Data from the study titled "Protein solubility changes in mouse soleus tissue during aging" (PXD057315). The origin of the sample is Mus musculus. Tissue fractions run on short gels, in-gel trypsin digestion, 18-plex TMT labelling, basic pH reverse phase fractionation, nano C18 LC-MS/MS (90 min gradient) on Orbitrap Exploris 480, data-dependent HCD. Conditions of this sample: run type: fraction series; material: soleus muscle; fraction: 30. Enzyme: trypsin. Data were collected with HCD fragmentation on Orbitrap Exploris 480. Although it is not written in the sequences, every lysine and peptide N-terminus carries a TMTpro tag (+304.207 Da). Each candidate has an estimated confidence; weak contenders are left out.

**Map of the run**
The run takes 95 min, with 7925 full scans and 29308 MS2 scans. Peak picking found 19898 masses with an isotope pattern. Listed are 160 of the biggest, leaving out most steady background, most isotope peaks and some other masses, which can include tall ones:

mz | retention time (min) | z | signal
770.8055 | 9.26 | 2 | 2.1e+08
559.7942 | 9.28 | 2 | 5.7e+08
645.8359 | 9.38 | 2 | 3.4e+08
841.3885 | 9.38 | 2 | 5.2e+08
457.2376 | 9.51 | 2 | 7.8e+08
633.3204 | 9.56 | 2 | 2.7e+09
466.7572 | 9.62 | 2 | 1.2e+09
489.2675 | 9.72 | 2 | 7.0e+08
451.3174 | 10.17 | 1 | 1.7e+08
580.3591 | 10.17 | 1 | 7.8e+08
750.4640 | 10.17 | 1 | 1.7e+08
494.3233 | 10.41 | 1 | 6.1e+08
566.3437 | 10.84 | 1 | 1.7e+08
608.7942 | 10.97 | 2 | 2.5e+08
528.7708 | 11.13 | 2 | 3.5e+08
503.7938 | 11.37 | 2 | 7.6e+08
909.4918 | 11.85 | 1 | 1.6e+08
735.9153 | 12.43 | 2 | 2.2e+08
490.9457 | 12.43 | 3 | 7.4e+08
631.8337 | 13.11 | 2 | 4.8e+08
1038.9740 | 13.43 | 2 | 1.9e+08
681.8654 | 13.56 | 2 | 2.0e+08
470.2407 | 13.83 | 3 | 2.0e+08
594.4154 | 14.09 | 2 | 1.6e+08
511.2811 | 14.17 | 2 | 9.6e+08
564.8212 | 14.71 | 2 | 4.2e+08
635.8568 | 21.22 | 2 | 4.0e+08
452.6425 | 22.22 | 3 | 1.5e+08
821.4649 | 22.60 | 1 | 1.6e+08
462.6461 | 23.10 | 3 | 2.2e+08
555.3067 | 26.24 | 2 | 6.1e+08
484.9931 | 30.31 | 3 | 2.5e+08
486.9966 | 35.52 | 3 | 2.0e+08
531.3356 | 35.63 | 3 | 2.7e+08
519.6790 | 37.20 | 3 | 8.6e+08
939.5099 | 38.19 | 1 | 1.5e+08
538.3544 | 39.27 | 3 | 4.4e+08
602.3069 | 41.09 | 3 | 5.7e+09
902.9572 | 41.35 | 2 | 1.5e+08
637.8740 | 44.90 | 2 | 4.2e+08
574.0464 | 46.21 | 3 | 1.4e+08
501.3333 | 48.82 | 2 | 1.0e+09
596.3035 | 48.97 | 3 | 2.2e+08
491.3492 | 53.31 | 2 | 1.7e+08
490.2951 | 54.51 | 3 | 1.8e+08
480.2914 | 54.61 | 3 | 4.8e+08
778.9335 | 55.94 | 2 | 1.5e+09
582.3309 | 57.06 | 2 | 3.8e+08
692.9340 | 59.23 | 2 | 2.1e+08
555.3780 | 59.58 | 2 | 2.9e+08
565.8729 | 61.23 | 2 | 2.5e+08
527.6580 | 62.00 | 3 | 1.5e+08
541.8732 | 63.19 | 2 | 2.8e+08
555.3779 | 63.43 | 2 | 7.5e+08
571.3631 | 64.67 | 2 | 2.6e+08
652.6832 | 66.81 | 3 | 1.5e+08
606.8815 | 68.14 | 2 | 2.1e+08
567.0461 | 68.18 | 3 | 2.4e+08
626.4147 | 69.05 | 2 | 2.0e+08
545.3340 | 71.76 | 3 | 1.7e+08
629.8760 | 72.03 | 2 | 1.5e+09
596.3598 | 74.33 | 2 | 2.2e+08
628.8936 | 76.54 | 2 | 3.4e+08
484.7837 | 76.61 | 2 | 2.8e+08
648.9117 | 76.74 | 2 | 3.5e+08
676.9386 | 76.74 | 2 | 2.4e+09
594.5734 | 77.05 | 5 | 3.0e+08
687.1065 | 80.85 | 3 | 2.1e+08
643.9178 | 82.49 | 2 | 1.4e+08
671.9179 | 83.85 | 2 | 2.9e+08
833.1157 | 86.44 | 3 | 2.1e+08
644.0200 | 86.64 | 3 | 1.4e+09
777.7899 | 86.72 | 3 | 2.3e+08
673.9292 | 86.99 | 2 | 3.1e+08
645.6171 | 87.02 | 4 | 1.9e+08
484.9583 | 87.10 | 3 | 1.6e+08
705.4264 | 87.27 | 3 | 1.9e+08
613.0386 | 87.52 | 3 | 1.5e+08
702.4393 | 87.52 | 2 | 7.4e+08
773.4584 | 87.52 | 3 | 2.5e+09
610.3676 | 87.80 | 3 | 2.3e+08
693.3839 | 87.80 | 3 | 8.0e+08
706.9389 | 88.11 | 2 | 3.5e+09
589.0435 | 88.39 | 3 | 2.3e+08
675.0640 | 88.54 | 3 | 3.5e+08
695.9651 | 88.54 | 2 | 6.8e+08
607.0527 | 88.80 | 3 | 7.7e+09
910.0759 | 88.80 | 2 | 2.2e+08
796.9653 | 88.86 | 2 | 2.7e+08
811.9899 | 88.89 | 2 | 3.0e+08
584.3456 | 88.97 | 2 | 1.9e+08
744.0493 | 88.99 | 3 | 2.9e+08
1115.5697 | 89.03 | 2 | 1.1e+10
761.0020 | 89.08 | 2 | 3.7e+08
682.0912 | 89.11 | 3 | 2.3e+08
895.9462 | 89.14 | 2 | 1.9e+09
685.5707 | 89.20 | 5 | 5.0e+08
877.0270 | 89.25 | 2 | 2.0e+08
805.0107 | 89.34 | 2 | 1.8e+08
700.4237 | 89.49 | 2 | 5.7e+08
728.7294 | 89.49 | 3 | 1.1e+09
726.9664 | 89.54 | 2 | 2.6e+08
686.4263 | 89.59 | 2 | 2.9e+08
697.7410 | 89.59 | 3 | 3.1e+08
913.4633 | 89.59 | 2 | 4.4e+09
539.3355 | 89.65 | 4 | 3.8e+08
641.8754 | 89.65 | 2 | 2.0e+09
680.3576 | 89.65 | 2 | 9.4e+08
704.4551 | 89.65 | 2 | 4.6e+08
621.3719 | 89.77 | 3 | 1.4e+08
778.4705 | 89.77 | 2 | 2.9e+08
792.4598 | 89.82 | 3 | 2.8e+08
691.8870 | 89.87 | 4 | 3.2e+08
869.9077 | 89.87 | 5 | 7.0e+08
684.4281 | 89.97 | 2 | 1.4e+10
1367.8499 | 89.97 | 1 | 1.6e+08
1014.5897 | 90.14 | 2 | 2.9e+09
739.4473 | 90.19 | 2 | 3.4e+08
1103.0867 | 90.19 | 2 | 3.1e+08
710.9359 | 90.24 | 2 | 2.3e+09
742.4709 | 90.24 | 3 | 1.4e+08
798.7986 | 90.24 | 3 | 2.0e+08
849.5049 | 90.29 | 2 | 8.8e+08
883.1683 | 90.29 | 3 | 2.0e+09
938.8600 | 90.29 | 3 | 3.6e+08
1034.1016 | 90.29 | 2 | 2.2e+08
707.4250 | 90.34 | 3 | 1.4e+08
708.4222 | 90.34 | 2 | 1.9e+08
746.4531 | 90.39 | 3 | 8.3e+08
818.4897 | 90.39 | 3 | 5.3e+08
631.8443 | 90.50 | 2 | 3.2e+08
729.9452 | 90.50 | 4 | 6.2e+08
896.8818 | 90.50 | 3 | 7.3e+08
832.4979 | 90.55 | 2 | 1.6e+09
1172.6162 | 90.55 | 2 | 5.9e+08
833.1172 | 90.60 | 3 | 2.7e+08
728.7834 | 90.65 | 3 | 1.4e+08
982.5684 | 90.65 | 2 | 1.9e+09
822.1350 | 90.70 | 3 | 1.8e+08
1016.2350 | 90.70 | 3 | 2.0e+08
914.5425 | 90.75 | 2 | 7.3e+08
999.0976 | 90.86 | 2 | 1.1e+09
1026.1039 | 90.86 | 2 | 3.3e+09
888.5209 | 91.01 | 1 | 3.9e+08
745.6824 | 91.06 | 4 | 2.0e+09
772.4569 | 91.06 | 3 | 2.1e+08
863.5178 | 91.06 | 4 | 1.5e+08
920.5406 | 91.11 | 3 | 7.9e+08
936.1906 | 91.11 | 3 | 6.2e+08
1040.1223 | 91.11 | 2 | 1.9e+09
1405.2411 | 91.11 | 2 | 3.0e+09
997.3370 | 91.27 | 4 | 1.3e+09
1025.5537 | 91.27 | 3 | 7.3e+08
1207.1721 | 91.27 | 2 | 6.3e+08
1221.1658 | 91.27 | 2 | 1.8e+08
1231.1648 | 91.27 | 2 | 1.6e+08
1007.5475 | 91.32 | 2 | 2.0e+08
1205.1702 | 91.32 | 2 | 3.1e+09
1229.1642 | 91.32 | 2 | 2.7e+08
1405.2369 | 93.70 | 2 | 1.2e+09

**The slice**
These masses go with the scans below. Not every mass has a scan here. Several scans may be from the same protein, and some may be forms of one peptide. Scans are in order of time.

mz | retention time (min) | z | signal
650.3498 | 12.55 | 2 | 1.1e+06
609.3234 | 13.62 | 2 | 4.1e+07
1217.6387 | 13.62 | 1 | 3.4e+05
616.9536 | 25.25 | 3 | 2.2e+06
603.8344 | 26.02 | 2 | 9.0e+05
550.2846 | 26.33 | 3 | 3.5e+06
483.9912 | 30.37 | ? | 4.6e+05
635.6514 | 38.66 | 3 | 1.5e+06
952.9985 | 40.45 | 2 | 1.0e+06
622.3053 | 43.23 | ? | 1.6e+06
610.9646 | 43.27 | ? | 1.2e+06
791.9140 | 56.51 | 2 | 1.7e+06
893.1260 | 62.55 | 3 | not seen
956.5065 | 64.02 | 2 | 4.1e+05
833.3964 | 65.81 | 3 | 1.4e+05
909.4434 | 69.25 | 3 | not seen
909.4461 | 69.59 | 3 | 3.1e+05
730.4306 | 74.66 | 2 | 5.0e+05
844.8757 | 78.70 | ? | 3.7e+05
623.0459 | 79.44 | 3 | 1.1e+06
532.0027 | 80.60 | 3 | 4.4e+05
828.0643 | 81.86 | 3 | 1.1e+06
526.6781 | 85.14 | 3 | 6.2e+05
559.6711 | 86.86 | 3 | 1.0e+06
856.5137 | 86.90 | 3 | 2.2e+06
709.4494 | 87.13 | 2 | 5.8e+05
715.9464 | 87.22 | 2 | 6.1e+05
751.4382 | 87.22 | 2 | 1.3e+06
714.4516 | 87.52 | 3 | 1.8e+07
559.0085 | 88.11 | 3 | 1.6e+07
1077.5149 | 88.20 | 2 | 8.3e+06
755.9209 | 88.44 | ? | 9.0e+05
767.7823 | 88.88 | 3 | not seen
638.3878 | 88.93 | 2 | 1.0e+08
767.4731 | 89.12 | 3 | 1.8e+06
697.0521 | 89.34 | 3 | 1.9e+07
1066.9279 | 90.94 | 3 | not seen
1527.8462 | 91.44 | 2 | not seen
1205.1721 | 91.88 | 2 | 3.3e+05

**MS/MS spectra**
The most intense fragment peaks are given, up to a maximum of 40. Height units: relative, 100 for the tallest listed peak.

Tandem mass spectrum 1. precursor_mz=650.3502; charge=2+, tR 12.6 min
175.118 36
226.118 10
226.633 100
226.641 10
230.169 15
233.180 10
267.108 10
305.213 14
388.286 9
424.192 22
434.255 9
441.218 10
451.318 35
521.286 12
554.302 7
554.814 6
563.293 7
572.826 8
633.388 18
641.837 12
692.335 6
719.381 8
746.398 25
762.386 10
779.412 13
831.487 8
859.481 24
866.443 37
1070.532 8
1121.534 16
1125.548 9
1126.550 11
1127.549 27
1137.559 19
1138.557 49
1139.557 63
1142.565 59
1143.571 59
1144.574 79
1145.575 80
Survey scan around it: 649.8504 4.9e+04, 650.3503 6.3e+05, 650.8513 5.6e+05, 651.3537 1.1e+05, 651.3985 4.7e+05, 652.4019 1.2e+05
Candidate sequences:
1. ESPQLHER 99%
Identified fragments: 175.118 y1 | 305.213 intact tag | 424.192 y3-NH3 | 434.255 b1 | 441.218 y3 | 521.286 b2 | 554.302 y4 | 563.293 b7 2+ | 641.837 precursor-NH3 2+ | 746.398 b4 | 762.386 y6-NH3 | 779.412 y6 | 831.487 a5 | 859.481 b5 | 866.443 y7

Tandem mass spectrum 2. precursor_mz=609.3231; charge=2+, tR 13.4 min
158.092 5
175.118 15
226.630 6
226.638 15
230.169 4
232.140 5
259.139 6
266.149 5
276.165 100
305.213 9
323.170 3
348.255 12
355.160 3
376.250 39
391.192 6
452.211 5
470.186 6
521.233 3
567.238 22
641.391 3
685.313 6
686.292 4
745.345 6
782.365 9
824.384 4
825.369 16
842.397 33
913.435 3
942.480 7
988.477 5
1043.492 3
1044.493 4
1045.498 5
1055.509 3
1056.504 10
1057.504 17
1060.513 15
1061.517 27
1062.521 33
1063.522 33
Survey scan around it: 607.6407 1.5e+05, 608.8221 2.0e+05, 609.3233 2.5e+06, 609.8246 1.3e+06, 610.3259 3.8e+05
Candidate sequences:
1. APPAGEDTR 99%
Identified fragments: 158.092 y1-NH3 | 175.118 y1 | 259.139 y2-NH3 | 266.149 int(PPA) | 276.165 y2 | 305.213 intact tag | 323.170 int(PPAG) | 348.255 a1 | 355.160 int(PAGE) | 376.250 b1 | 391.192 y3 | 452.211 int(PPAGE) | 470.186 int(PAGED) | 567.238 int(PPAGED) | 641.391 b4 | 745.345 y7 | 824.384 y8-H2O | 825.369 y8-NH3 | 842.397 y8 | 942.480 b7

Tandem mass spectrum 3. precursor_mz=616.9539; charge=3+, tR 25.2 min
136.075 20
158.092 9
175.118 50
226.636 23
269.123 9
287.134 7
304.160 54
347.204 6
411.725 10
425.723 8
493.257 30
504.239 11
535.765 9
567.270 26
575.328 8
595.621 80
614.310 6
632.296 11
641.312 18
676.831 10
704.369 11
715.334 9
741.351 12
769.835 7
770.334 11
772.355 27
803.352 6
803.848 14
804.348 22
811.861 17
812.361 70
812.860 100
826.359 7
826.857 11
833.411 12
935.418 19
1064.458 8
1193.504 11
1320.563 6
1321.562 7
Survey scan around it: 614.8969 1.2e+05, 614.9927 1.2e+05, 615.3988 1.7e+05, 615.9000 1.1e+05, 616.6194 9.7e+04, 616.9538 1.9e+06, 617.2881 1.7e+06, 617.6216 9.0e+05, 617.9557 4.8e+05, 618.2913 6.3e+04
Candidate sequences:
1. MREEYGM(+15.99)QAEER 99%
Identified fragments: 136.075 imm Y | 158.092 y1-NH3 | 175.118 y1 | 287.134 y2-NH3 | 304.160 y2 | 425.723 b4 2+ | 504.239 y4 | 535.765 b6 2+ | 575.328 b2-NH3 | 595.621 precursor-CH4SO 3+ | 632.296 y5 | 704.369 b3-NH3 | 715.334 y6-CH4SO | 772.355 y7-CH4SO | 833.411 b4-NH3 | 935.418 y8-CH4SO | 1064.458 y9-CH4SO | 1193.504 y10-CH4SO

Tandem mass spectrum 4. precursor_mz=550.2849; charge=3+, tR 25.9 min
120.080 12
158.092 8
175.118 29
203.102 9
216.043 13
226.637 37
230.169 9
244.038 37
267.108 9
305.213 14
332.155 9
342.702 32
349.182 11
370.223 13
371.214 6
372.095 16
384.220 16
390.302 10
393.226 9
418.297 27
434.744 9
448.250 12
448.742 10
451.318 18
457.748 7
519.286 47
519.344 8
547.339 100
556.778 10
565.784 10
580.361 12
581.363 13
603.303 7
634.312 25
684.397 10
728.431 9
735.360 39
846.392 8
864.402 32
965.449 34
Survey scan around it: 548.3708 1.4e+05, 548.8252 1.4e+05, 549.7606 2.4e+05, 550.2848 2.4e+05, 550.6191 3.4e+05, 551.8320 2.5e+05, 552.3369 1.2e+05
Candidate sequences:
1. IEHTETDAVSSR 99%
Identified fragments: 158.092 y1-NH3 | 175.118 y1 | 267.108 int(EH) | 305.213 intact tag | 332.155 y3-NH3 | 342.702 b3 2+ | 349.182 y3 | 384.220 b4-H2O 2+ | 390.302 a1 | 393.226 b4 2+ | 418.297 b1 | 448.250 y4 | 448.742 b5-H2O 2+ | 457.748 b5 2+ | 519.286 y5 | 519.344 a2 | 547.339 b2 | 556.778 b7-H2O 2+ | 565.784 b7 2+ | 634.312 y6 | 684.397 b3 | 735.360 y7 | 846.392 y8-H2O | 864.402 y8 | 965.449 y9

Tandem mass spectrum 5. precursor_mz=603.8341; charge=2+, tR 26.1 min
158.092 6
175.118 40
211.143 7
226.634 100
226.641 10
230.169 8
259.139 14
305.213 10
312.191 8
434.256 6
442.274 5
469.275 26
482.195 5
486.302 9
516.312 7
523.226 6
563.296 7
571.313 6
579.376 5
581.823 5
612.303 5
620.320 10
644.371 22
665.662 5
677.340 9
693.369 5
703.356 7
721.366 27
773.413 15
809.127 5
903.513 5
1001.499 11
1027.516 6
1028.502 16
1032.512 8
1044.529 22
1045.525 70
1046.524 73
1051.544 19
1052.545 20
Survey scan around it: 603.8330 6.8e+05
Candidate sequences:
1. EEGTPLTR 80%
Identified fragments: 158.092 y1-NH3 | 175.118 y1 | 259.139 y2-NH3 | 305.213 intact tag | 312.191 int(TPL) | 434.256 b1 | 469.275 y4-NH3 | 486.302 y4 | 563.296 b2 | 620.320 b3 | 644.371 y6 | 693.369 a4 | 703.356 b4-H2O | 721.366 b4 | 773.413 y7

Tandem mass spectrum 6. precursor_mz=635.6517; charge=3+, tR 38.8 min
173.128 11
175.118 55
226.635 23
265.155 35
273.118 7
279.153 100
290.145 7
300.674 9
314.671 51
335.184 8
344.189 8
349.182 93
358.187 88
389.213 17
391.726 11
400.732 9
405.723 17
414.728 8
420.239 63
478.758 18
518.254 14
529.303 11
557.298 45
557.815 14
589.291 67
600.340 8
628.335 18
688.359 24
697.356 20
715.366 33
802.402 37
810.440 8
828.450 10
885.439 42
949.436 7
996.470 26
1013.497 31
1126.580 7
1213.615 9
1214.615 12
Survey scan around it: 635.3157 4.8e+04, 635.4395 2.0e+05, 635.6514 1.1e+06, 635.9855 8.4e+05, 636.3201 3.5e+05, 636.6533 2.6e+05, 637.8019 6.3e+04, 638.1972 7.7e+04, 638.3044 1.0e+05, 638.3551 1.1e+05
Candidate sequences:
1. DHASIQM(+15.99)NVAEVDR 99%
Identified fragments: 175.118 y1 | 273.118 y2-NH3 | 279.153 b2 2+ | 290.145 y2 | 314.671 b3 2+ | 349.182 b4-H2O 2+ | 358.187 b4 2+ | 389.213 y3 | 405.723 b5-H2O 2+ | 414.728 b5 2+ | 420.239 b1 | 478.758 b6 2+ | 518.254 y4 | 529.303 a2 | 557.298 b2 | 589.291 y5 | 600.340 a3 | 628.335 b3 | 688.359 y6 | 697.356 b4-H2O | 715.366 b4 | 802.402 y7 | 810.440 b5-H2O | 828.450 b5 | 885.439 y8-CH4SO | 949.436 y8 | 1013.497 y9-CH4SO | 1126.580 y10-CH4SO | 1213.615 y11-CH4SO | 1214.615 y11-CH4SO 13C

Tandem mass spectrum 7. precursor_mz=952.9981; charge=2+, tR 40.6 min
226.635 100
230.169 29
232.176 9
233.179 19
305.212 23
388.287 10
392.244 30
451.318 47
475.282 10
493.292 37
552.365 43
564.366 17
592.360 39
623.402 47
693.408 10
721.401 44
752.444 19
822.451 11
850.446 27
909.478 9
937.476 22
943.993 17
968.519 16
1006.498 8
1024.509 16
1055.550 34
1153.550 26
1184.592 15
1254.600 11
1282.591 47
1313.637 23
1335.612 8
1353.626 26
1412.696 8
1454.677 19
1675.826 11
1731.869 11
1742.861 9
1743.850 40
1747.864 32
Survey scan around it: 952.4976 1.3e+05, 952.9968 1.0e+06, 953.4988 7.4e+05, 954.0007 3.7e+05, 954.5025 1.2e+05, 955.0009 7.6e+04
Candidate sequences:
1. STVEESSEEATK 99%
Identified fragments: 305.212 intact tag | 392.244 b1 | 451.318 y1 | 475.282 b2-H2O | 493.292 b2 | 552.365 y2 | 564.366 a3 | 592.360 b3 | 623.402 y3 | 693.408 a4 | 721.401 b4 | 752.444 y4 | 822.451 a5 | 850.446 b5 | 909.478 a6 | 937.476 b6 | 943.993 precursor-H2O 2+ | 968.519 y6 | 1006.498 b7-H2O | 1024.509 b7 | 1055.550 y7 | 1153.550 b8 | 1184.592 y8 | 1254.600 a9 | 1282.591 b9 | 1313.637 y9 | 1335.612 b10-H2O | 1353.626 b10 | 1412.696 y10 | 1454.677 b11

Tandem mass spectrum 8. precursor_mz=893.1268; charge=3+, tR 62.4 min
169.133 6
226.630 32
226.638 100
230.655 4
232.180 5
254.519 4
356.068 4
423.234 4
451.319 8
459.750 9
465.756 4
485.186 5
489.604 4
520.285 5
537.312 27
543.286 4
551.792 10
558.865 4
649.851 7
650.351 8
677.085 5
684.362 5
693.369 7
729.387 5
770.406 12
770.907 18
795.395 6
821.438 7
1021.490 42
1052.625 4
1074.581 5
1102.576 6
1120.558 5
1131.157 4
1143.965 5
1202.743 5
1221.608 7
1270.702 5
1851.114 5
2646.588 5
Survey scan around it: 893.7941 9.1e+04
Candidate sequences:
1. RSDSAPPSPVSATVPEEEPPAPR 90%
Identified fragments: 423.234 y4-NH3 | 459.750 b6 2+ | 485.186 int(PEEE) | 520.285 y5-NH3 | 537.312 y5 | 551.792 b8 2+ | 649.851 b10 2+ | 650.351 b10 2+ 13C | 684.362 b11-H2O 2+ | 693.369 b11 2+ | 770.406 b13-H2O 2+ | 770.907 b13-H2O 2+ 13C | 795.395 y7 | 821.438 b5 | 1021.490 y9 | 1074.581 a8 | 1102.576 b8 | 1120.558 y10 | 1221.608 y11

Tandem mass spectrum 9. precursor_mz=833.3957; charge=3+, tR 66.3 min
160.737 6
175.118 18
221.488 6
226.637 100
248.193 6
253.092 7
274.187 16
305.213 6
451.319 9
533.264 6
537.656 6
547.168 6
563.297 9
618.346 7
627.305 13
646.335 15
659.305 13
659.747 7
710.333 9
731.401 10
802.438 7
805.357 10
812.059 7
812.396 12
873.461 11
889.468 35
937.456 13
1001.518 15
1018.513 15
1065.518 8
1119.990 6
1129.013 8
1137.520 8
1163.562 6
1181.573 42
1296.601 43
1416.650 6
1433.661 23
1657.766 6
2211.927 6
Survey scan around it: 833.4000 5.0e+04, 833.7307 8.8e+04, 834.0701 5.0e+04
Candidate sequences:
1. EEM(+15.99)LNQHDYESASLQEVR 99%
Identified fragments: 175.118 y1 | 253.092 int(HD) | 274.187 y2 | 305.213 intact tag | 563.297 b2 | 646.335 b3-CH4SO | 659.305 b8 2+ | 710.333 b3 | 731.401 y6 | 802.438 y7 | 805.357 b10 2+ | 812.059 precursor-CH4SO 3+ | 812.396 precursor-CH4SO 3+ 13C | 873.461 b5-CH4SO | 889.468 y8 | 937.456 b5 | 1001.518 b6-CH4SO | 1018.513 y9 | 1065.518 b6 | 1163.562 y10-H2O | 1181.573 y10 | 1296.601 y11 | 1433.661 y12

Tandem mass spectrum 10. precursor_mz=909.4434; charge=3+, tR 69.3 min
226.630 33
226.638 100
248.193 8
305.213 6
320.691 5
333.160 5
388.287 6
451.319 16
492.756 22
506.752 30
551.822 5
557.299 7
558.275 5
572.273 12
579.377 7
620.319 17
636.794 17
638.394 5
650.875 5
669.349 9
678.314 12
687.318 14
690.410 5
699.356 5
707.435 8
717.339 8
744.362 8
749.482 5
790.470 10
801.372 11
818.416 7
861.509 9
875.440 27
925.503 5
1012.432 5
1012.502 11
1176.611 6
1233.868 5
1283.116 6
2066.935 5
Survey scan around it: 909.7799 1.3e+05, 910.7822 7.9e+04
Candidate sequences:
1. EGEPTGHMETLDEAAM(+15.99)QQK 99%
Identified fragments: 305.213 intact tag | 451.319 y1 | 506.752 b7 2+ | 572.273 b8 2+ | 579.377 y2 | 620.319 b3 | 636.794 b9 2+ | 678.314 b10-H2O 2+ | 687.318 b10 2+ | 690.410 y3-NH3 | 699.356 b4-H2O | 707.435 y3 | 790.470 y4-CH4SO | 801.372 b12 2+ | 818.416 b5 | 861.509 y5-CH4SO | 875.440 b6 | 925.503 y5 | 1012.502 b7 | 1176.611 y8-CH4SO

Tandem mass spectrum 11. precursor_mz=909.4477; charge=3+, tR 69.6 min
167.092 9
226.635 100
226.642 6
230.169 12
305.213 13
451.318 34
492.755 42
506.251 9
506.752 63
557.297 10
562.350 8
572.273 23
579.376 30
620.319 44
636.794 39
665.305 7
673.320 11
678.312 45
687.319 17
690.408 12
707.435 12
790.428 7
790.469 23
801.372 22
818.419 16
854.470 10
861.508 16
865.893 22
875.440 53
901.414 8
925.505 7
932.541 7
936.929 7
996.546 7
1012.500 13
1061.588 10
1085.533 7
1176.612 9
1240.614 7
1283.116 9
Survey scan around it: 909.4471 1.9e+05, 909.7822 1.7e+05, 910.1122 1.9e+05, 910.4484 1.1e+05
Same precursor as scan 10 and at about the same time. The peaks in common include scan 10's b8 2+, b9 2+, b10 2+, b12 2+, y1, y2, y3 and y5.
Candidate sequences:
1. EGEPTGHMETLDEAAM(+15.99)QQK 99%
Identified fragments: 305.213 intact tag | 451.318 y1 | 506.752 b7 2+ | 562.350 y2-NH3 | 572.273 b8 2+ | 579.376 y2 | 620.319 b3 | 636.794 b9 2+ | 678.312 b10-H2O 2+ | 687.319 b10 2+ | 690.408 y3-NH3 | 707.435 y3 | 790.428 a5 | 790.469 y4-CH4SO | 801.372 b12 2+ | 818.419 b5 | 854.470 y4 | 861.508 y5-CH4SO | 865.893 b13 2+ | 875.440 b6 | 901.414 b14 2+ | 925.505 y5 | 932.541 y6-CH4SO | 936.929 b15 2+ | 996.546 y6 | 1012.500 b7 | 1061.588 y7-CH4SO | 1176.612 y8-CH4SO | 1240.614 y8

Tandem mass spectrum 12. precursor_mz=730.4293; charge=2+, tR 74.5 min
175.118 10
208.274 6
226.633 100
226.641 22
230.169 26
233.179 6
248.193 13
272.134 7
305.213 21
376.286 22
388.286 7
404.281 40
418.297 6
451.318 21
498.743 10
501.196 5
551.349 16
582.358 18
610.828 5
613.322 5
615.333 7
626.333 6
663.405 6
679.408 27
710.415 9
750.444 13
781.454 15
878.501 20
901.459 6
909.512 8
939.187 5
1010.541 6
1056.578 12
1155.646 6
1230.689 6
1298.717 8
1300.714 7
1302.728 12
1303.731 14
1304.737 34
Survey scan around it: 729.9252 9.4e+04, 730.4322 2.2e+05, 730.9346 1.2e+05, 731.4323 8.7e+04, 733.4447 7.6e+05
Candidate sequences:
1. VFQAQMK 99%
Identified fragments: 305.213 intact tag | 376.286 a1 | 404.281 b1 | 451.318 y1 | 551.349 b2 | 582.358 y2 | 679.408 b3 | 710.415 y3 | 750.444 b4 | 781.454 y4 | 878.501 b5 | 909.512 y5 | 1056.578 y6

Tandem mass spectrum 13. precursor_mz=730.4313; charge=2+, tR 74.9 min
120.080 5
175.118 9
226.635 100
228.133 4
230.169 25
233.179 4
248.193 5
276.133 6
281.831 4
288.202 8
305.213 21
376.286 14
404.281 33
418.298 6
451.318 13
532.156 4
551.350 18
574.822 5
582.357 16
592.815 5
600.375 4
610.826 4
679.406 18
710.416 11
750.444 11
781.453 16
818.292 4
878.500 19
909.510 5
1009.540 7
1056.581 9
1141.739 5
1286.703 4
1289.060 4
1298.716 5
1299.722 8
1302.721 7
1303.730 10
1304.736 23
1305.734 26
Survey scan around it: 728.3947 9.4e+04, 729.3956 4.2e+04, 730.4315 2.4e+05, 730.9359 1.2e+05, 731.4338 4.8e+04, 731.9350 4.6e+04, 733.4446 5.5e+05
The same precursor as scan 12 and at about the same time. The peaks in common include scan 12's b4, b5, y1, y2, y3, y4, y5 and y6.
Candidate sequences:
1. VFQAQMK 99%
Identified fragments: 120.080 imm F | 305.213 intact tag | 376.286 a1 | 404.281 b1 | 451.318 y1 | 551.350 b2 | 582.357 y2 | 679.406 b3 | 710.416 y3 | 750.444 b4 | 781.453 y4 | 878.500 b5 | 909.510 y5 | 1009.540 b6 | 1056.581 y6

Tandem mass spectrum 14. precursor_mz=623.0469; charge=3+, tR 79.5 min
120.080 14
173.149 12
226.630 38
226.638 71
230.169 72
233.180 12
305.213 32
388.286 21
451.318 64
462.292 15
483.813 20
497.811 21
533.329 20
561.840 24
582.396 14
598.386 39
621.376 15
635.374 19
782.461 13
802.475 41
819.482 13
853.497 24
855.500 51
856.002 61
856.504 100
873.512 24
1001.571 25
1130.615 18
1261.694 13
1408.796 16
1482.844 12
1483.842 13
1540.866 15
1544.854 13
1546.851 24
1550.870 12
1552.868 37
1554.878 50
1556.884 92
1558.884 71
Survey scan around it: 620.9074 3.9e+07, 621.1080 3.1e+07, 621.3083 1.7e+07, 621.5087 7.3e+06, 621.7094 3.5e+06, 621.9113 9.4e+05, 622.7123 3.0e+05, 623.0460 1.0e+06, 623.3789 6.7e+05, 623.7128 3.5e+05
Candidate sequences:
1. KEGAAGFFK 99%
Identified fragments: 120.080 imm F | 305.213 intact tag | 451.318 y1 | 462.292 b3 2+ | 497.811 b4 2+ | 533.329 b5 2+ | 561.840 b6 2+ | 598.386 y2 | 635.374 b7 2+ | 802.475 y4 | 873.512 y5 | 1001.571 y7 | 1130.615 y8

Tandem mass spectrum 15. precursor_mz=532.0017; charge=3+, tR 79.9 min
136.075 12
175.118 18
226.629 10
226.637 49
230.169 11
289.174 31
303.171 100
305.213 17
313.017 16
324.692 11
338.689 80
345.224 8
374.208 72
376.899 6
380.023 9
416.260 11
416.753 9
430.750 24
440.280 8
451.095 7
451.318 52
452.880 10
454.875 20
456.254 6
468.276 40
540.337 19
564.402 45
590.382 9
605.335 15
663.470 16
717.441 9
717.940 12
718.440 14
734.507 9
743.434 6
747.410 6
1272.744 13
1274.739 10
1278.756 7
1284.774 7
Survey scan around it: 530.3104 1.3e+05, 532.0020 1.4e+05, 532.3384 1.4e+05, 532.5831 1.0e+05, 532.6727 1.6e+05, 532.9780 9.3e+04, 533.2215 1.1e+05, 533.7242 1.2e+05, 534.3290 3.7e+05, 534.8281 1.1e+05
Candidate sequences:
1. YHAALAVIK 99%
Identified fragments: 136.075 imm Y | 303.171 b2 2+ | 305.213 intact tag | 338.689 b3 2+ | 374.208 b4 2+ | 430.750 b5 2+ | 440.280 a1 | 451.318 y1 | 468.276 b1 | 564.402 y2 | 605.335 b2 | 663.470 y3 | 734.507 y4 | 747.410 b4

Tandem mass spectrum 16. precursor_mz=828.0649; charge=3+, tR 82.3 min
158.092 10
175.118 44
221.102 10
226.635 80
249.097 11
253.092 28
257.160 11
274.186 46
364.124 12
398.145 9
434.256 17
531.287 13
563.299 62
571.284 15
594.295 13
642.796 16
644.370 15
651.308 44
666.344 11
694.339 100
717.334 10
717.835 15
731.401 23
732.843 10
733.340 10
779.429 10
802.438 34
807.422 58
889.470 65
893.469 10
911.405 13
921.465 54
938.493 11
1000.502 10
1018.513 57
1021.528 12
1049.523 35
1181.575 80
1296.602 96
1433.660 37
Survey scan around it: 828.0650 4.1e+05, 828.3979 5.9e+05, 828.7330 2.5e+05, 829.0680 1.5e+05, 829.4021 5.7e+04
Against scan 9, the neutral mass is about 15.99 Da lighter. Shared peaks include scan 9's y2, y6, y7, y8, y9, y10, y11 and y12. Moved by the same mass, divided by the ion's charge: that scan's b3 to 694.339, b5 to 921.465, b6 to 1049.523, b8 2+ to 651.308.
Candidate sequences:
1. EEMLNQHDYESASLQEVR 99%
Identified fragments: 158.092 y1-NH3 | 175.118 y1 | 253.092 int(HD) | 257.160 y2-NH3 | 274.186 y2 | 434.256 b1 | 531.287 y4 | 563.299 b2 | 642.796 b8-NH3 2+ | 644.370 y5 | 651.308 b8 2+ | 666.344 a3 | 694.339 b3 | 717.334 y12 2+ | 717.835 y12 2+ 13C | 731.401 y6 | 732.843 b9 2+ | 733.340 b9 2+ 13C | 779.429 a4 | 802.438 y7 | 807.422 b4 | 889.470 y8 | 893.469 a5 | 921.465 b5 | 1000.502 y9-H2O | 1018.513 y9 | 1021.528 a6 | 1049.523 b6 | 1181.575 y10 | 1296.602 y11 | 1433.660 y12

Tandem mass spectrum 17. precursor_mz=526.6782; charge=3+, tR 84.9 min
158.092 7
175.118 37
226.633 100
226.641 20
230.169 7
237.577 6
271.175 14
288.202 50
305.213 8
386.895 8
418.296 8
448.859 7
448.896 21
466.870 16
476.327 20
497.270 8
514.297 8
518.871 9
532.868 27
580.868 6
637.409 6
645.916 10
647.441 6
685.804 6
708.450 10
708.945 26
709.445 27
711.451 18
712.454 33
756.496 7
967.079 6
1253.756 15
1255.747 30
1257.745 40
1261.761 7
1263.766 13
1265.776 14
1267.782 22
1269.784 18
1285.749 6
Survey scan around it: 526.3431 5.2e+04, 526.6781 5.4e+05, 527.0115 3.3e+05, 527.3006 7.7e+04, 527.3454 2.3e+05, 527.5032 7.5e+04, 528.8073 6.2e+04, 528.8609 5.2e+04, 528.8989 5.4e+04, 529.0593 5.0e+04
Candidate sequences:
1. ITKLPELR 30%
2. LTKLPEIR 30%
3. ITKIPELR 30%
These differ only by I and L, which have the same mass.
Identified fragments (first sequence): 158.092 y1-NH3 | 175.118 y1 | 271.175 y2-NH3 | 288.202 y2 | 305.213 intact tag | 418.296 b1 | 476.327 b3 2+ | 497.270 y4-NH3 | 514.297 y4 | 532.868 b4 2+ | 580.868 y7 2+ | 645.916 b6 2+ | 647.441 int(TKL)

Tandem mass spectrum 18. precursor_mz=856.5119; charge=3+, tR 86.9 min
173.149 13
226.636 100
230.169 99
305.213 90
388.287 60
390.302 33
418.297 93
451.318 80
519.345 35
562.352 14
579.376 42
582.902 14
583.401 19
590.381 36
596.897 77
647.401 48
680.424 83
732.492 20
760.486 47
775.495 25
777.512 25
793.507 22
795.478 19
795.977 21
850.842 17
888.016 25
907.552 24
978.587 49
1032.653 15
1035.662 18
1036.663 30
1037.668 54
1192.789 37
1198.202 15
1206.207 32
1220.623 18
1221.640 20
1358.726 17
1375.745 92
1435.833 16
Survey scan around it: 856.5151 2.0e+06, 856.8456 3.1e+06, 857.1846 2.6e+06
Candidate sequences:
1. LTAGLKPGQDANLTQK 99%
Identified fragments: 305.213 intact tag | 390.302 a1 | 418.297 b1 | 451.318 y1 | 519.345 b2 | 562.352 y2-NH3 | 579.376 y2 | 590.381 b3 | 596.897 b6 2+ | 647.401 b4 | 680.424 y3 | 732.492 a5 | 760.486 b5 | 775.495 y4-H2O | 793.507 y4 | 795.478 b10 2+ | 795.977 b10 2+ 13C | 850.842 precursor-NH3 3+ | 888.016 b12 2+ | 907.552 y5 | 978.587 y6 | 1192.789 b6 | 1358.726 y10-NH3 | 1375.745 y10

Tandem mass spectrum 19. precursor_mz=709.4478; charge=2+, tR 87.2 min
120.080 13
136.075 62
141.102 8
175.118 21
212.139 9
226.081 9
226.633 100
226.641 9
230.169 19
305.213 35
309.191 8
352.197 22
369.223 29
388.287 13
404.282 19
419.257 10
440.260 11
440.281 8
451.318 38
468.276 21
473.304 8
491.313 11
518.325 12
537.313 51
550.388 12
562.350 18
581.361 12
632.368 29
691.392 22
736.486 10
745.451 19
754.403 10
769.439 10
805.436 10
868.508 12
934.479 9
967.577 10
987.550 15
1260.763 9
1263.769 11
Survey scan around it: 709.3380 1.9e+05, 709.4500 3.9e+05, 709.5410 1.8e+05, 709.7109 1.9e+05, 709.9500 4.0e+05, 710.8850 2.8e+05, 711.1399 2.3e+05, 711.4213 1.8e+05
Candidate sequences:
1. YLTSVVK 99%
Identified fragments: 136.075 imm Y | 305.213 intact tag | 440.281 a1 | 451.318 y1 | 468.276 b1 | 550.388 y2 | 581.361 b2 | 736.486 y4 | 769.439 b4 | 868.508 b5 | 967.577 b6

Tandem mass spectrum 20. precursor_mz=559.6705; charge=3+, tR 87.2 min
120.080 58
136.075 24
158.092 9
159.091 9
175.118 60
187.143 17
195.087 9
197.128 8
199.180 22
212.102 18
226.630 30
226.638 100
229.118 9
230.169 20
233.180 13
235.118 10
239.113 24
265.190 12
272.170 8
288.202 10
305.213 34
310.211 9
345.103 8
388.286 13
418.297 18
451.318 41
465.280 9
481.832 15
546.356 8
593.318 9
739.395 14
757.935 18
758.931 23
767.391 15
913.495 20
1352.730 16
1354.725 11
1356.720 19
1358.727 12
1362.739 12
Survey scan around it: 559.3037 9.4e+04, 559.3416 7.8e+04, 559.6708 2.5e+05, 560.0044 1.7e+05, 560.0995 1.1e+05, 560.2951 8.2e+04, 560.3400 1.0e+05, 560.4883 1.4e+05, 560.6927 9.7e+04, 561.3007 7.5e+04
Candidate sequences:
1. FAGYIDKVR 60%
Identified fragments: 120.080 imm F | 136.075 imm Y | 158.092 y1-NH3 | 175.118 y1 | 305.213 intact tag

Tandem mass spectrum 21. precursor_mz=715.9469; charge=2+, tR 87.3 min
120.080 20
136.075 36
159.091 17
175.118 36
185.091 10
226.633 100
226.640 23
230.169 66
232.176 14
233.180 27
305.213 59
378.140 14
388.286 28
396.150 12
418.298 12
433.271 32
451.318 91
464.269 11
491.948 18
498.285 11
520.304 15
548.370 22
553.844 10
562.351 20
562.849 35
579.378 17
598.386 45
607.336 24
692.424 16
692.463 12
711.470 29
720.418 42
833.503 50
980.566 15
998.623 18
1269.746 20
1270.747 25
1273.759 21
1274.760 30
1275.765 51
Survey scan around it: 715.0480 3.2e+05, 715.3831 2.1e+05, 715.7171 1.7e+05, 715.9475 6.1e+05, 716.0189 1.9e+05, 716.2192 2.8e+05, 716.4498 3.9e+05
Candidate sequences:
1. QSSLLFK 99%
Identified fragments: 120.080 imm F | 305.213 intact tag | 433.271 b1 | 451.318 y1 | 520.304 b2 | 598.386 y2 | 607.336 b3 | 692.424 a4 | 711.470 y3 | 720.418 b4 | 833.503 b5 | 980.566 b6 | 998.623 y6

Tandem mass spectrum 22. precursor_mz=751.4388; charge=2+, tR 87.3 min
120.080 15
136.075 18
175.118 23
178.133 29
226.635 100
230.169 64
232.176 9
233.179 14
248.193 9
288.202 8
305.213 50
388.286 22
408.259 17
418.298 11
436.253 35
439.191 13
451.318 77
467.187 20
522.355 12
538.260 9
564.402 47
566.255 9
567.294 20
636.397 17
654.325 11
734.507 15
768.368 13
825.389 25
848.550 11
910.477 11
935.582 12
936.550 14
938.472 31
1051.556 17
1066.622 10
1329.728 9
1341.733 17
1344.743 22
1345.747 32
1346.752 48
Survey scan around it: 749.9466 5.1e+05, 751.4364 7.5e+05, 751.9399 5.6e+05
Candidate sequences:
1. MMSNGILK 99%
Identified fragments: 305.213 intact tag | 408.259 a1 | 436.253 b1 | 451.318 y1 | 564.402 y2 | 567.294 b2 | 654.325 b3 | 734.507 y4 | 768.368 b4 | 825.389 b5 | 848.550 y5 | 910.477 a6 | 935.582 y6 | 938.472 b6 | 1051.556 b7 | 1066.622 y7

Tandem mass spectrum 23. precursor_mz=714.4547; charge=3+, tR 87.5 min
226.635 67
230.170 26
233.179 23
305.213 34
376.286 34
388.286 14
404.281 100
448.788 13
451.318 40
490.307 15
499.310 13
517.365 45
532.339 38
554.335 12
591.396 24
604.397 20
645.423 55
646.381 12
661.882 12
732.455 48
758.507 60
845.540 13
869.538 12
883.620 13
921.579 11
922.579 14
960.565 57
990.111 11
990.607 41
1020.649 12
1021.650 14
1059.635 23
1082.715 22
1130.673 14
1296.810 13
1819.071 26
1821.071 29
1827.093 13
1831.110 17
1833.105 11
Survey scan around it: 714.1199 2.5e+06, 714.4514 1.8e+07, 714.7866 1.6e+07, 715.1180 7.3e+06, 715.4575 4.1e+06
Candidate sequences:
1. VLSQIDVAQKK 99%
Identified fragments: 305.213 intact tag | 376.286 a1 | 404.281 b1 | 451.318 y1 | 517.365 b2 | 591.396 y5 2+ | 604.397 b3 | 732.455 b4 | 845.540 b5 | 869.538 y10 2+ | 883.620 y2 | 960.565 b6 | 1059.635 b7 | 1082.715 y4 | 1130.673 b8 | 1296.810 y6

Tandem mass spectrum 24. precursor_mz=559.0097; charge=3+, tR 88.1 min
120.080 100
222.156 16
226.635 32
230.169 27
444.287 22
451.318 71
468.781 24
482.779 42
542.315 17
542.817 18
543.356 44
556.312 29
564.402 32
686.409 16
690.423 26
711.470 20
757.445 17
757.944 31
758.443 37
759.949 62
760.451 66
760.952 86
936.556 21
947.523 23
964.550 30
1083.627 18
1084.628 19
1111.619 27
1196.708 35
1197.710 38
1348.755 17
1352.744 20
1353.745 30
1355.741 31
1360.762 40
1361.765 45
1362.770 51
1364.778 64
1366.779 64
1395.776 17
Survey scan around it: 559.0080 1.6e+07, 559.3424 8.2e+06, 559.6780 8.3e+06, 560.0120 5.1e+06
Candidate sequences:
1. RVFQEFIK 90%
Identified fragments: 120.080 imm F | 451.318 y1 | 482.779 b5 2+ | 543.356 b2-NH3 | 556.312 b6 2+ | 564.402 y2 | 690.423 b3-NH3 | 711.470 y3 | 936.556 a5 | 947.523 b5-NH3 | 964.550 b5 | 1083.627 a6 | 1084.628 a6 13C | 1111.619 b6

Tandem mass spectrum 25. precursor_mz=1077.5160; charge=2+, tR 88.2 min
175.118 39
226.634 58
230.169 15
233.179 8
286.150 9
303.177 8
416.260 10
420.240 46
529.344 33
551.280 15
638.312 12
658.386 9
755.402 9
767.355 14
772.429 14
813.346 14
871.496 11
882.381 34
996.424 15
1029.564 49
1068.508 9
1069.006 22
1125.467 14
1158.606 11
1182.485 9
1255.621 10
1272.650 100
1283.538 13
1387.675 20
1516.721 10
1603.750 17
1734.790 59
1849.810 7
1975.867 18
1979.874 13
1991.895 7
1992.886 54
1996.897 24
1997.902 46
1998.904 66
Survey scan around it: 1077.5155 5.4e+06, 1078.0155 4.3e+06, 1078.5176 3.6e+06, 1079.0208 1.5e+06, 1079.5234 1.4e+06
Candidate sequences:
1. DMSEDNEGTVNELLQR 99%
Identified fragments: 175.118 y1 | 286.150 y2-NH3 | 303.177 y2 | 416.260 y3 | 420.240 b1 | 529.344 y4 | 551.280 b2 | 638.312 b3 | 658.386 y5 | 755.402 y6-NH3 | 767.355 b4 | 772.429 y6 | 871.496 y7 | 882.381 b5 | 996.424 b6 | 1029.564 y9 | 1068.508 precursor-H2O 2+ | 1069.006 precursor-NH3 2+ | 1125.467 b7 | 1158.606 y10 | 1182.485 b8 | 1255.621 y11-NH3 | 1272.650 y11 | 1283.538 b9 | 1387.675 y12 | 1516.721 y13 | 1603.750 y14 | 1734.790 y15

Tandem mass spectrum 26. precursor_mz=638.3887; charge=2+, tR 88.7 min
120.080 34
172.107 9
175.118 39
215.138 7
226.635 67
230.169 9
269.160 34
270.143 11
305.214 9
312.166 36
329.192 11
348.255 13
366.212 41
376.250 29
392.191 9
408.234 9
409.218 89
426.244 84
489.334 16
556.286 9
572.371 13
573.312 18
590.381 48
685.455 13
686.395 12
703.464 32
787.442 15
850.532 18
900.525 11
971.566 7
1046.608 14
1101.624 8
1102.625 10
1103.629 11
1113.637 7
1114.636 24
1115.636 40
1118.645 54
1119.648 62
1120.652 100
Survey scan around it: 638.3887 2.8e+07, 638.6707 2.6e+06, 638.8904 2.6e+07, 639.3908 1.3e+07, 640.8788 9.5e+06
Candidate sequences:
1. AITLFPPGR 99%
Identified fragments: 120.080 imm F | 175.118 y1 | 215.138 int(IT) | 305.214 intact tag | 312.166 y3-NH3 | 329.192 y3 | 348.255 a1 | 376.250 b1 | 408.234 y4-H2O | 409.218 y4-NH3 | 426.244 y4 | 489.334 b2 | 556.286 y5-NH3 | 572.371 b3-H2O | 573.312 y5 | 590.381 b3 | 685.455 b4-H2O | 686.395 y6 | 703.464 b4 | 787.442 y7 | 850.532 b5 | 900.525 y8

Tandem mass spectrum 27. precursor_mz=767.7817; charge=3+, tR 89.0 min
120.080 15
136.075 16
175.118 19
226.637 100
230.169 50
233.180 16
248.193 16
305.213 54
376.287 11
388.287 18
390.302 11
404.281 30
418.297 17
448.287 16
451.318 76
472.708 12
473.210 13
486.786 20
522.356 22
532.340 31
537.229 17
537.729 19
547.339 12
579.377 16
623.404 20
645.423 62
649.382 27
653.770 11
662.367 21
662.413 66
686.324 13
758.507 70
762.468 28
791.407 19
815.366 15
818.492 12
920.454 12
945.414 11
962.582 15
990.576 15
Candidate sequences:
1. VLSVDTALSIQAHPNK 85%
2. LNLLHSQNTGLLNQK 5%
Another sequence also explains some of the peaks.
Identified fragments (first sequence): 305.213 intact tag | 376.287 a1 | 404.281 b1 | 451.318 y1 | 662.413 y3 | 818.492 b5 | 962.582 a7 | 990.576 b7

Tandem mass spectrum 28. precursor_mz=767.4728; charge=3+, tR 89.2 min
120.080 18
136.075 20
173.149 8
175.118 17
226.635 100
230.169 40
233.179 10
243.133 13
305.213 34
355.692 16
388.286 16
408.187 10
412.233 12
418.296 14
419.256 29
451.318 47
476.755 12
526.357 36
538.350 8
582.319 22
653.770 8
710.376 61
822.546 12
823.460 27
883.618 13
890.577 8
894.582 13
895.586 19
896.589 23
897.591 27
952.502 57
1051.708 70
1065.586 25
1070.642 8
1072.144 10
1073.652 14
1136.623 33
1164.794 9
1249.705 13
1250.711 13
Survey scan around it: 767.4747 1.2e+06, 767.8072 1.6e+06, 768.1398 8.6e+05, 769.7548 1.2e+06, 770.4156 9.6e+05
Candidate sequences:
1. NYQLELALPAKK 99%
Identified fragments: 136.075 imm Y | 243.133 int(LE) | 305.213 intact tag | 419.256 b1 | 451.318 y1 | 526.357 y4 2+ | 582.319 b2 | 710.376 b3 | 823.460 b4 | 883.618 y2 | 952.502 b5 | 1051.708 y4 | 1065.586 b6 | 1136.623 b7 | 1164.794 y5 | 1249.705 b8 | 1250.711 b8 13C

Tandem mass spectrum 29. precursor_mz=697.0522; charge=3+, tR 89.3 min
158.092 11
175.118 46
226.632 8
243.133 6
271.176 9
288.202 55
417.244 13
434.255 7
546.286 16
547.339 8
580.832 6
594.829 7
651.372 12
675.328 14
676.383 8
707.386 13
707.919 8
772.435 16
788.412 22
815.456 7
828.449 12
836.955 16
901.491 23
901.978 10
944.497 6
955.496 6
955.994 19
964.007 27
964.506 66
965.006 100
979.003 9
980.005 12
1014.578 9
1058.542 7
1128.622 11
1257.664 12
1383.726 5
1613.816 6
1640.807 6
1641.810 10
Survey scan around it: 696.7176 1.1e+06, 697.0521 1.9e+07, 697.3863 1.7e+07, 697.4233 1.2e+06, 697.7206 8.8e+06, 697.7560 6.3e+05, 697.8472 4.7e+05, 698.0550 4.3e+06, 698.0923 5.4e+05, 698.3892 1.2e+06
Candidate sequences:
1. ELERENLLLEEELR 99%
Identified fragments: 158.092 y1-NH3 | 175.118 y1 | 243.133 int(LE) | 271.176 y2-NH3 | 288.202 y2 | 417.244 y3 | 434.255 b1 | 546.286 y4 | 547.339 b2 | 594.829 b7 2+ | 651.372 b8 2+ | 675.328 y5 | 676.383 b3 | 707.386 y11 2+ | 707.919 b9 2+ | 772.435 b10 2+ | 788.412 y6 | 815.456 b4-NH3 | 828.449 y13 2+ | 836.955 b11 2+ | 901.491 y7 | 944.497 b5-NH3 | 1014.578 y8 | 1058.542 b6-NH3 | 1128.622 y9 | 1257.664 y10

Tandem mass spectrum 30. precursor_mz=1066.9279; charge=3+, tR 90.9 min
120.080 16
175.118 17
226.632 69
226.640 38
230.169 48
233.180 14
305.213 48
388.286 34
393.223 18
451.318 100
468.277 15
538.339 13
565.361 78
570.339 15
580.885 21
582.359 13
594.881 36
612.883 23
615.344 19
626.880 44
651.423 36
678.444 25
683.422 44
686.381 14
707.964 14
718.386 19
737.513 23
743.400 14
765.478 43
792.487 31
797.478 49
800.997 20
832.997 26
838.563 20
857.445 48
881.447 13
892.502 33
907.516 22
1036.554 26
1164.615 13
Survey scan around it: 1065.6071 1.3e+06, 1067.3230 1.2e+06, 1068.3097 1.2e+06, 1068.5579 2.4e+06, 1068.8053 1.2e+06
Candidate sequences:
1. KTPM(+15.99)GIILDALEQQEDNINK 99%
Identified fragments: 305.213 intact tag | 451.318 y1 | 565.361 y2 | 570.339 b5 2+ | 626.880 b6 2+ | 678.444 y3 | 683.422 b7 2+ | 737.513 b1 | 792.487 y4 | 797.478 b9 2+ | 832.997 b10 2+ | 838.563 b2 | 907.516 y5 | 1036.554 y6 | 1164.615 y7

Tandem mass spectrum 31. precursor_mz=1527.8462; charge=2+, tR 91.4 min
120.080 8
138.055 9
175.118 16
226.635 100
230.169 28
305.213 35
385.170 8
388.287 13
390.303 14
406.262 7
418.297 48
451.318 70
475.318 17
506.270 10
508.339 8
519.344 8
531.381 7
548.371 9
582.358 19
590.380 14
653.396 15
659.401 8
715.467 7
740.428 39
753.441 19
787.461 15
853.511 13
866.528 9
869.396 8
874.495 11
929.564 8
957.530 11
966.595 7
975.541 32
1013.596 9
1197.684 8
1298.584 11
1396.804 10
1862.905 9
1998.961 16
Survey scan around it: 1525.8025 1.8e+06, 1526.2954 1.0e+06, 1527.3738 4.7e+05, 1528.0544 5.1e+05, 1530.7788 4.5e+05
Candidate sequences:
1. LGPSQSTPTGESVISITELISAMK 99%
Identified fragments: 305.213 intact tag | 385.170 int(PTGE) | 390.303 a1 | 418.297 b1 | 451.318 y1 | 475.318 b2 | 582.358 y2 | 653.396 y3 | 659.401 b4 | 740.428 y4 | 787.461 b5 | 853.511 y5 | 874.495 b6 | 957.530 b7-H2O | 966.595 y6 | 975.541 b7 | 1396.804 y10

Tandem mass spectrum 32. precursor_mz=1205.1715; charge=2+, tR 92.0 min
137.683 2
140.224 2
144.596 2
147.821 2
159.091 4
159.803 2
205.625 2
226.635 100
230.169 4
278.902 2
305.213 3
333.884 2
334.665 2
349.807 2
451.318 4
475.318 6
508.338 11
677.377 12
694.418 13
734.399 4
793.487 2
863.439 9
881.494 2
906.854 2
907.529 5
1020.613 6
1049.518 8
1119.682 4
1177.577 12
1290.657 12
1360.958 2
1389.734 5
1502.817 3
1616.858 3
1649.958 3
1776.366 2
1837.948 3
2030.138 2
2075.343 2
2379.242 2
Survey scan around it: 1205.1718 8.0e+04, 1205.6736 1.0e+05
Candidate sequences:
1. GLSDGEWQLVLNVWGK 99%
Identified fragments: 159.091 imm W | 305.213 intact tag | 451.318 y1 | 475.318 b2 | 508.338 y2 | 677.377 b4 | 694.418 y3 | 734.399 b5 | 793.487 y4 | 863.439 b6 | 907.529 y5 | 1020.613 y6 | 1049.518 b7 | 1119.682 y7 | 1177.577 b8 | 1290.657 b9 | 1389.734 b10 | 1502.817 b11 | 1616.858 b12

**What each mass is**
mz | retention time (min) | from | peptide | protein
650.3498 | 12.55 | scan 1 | ESPQLHER | Jph2
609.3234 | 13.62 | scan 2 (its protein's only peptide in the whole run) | APPAGEDTR | Trim72 (rests on one peptide)
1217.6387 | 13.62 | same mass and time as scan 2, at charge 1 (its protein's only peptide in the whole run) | APPAGEDTR | Trim72 (rests on one peptide)
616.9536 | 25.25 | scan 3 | MREEYGM(+15.99)QAEER | Synm
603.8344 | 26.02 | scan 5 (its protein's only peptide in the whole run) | EEGTPLTR (uncertain) | Noc2l, if the peptide is right (rests on one peptide)
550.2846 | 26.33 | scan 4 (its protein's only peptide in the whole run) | IEHTETDAVSSR | Tmem63b (rests on one peptide)
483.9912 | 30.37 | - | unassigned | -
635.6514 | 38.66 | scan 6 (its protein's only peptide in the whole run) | DHASIQM(+15.99)NVAEVDR | Rps21 (rests on one peptide)
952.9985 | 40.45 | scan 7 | STVEESSEEATK | Cmya5
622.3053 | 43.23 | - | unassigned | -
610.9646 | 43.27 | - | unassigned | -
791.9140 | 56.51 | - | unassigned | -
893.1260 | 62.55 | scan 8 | RSDSAPPSPVSATVPEEEPPAPR | Jph2
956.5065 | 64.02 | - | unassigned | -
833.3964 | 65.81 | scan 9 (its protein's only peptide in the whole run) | EEM(+15.99)LNQHDYESASLQEVR | Actn3 (rests on one peptide)
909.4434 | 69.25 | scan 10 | EGEPTGHMETLDEAAM(+15.99)QQK | Cmya5
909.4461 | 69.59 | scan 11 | EGEPTGHMETLDEAAM(+15.99)QQK | Cmya5
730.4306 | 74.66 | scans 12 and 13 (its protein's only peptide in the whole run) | VFQAQMK | Itgb1bp2 (rests on one peptide)
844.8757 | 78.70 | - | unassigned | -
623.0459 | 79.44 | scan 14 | KEGAAGFFK | Vps13a (or a close relative)
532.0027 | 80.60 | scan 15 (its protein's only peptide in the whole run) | YHAALAVIK | Pxmp4 (rests on one peptide)
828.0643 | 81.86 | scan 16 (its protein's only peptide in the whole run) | EEMLNQHDYESASLQEVR | Actn3 (rests on one peptide)
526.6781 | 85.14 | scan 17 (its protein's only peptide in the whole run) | ITKLPELR (I or L uncertain) | Acap1 (or a close relative) (rests on one peptide)
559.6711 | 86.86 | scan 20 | FAGYIDKVR (uncertain) | Nefh, if the peptide is right
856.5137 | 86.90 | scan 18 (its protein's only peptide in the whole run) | LTAGLKPGQDANLTQK | Trappc11 (rests on one peptide)
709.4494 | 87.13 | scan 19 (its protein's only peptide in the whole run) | YLTSVVK | Cyba (rests on one peptide)
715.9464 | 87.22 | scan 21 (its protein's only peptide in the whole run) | QSSLLFK | Tubgcp4 (rests on one peptide)
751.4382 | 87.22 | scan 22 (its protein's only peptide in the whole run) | MMSNGILK | Ahcy (rests on one peptide)
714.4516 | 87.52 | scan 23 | VLSQIDVAQKK | Dmd
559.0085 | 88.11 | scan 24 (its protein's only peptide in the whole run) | RVFQEFIK | Anxa6 (rests on one peptide)
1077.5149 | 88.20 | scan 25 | DMSEDNEGTVNELLQR | Dmd
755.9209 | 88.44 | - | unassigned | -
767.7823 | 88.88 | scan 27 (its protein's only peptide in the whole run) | VLSVDTALSIQAHPNK | Mpi (rests on one peptide)
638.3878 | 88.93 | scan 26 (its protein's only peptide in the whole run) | AITLFPPGR | Ryr1 (rests on one peptide)
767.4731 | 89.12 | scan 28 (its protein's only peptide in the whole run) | NYQLELALPAKK | Rigi (rests on one peptide)
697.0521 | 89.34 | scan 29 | ELERENLLLEEELR | Synm
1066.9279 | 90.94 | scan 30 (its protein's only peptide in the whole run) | KTPM(+15.99)GIILDALEQQEDNINK | Arl6ip5 (rests on one peptide)
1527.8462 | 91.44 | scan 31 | LGPSQSTPTGESVISITELISAMK | Letm1
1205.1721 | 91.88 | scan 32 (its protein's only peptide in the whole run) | GLSDGEWQLVLNVWGK | Mb (rests on one peptide)

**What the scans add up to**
- Scans 1 and 8: 2 peptides of Junctophilin-2 (Jph2, Q9ET78). These scans cover residues 461-468 and 590-612 of its 696 residues.
- Scans 3 and 29: 2 peptides of Synemin (Synm, Q70IV5). These scans cover residues 31-44 and 258-269 of its 1561 residues.
- Scans 7, 10 and 11: 2 peptides of Cardiomyopathy-associated protein 5 (Cmya5, Q70KF4). These scans cover residues 2751-2762 and 2982-3000 of its 3739 residues.
- Scans 23 and 25: 2 peptides of Dystrophin (Dmd, P11531). These scans cover residues 1442-1452 and 1817-1832 of its 3678 residues.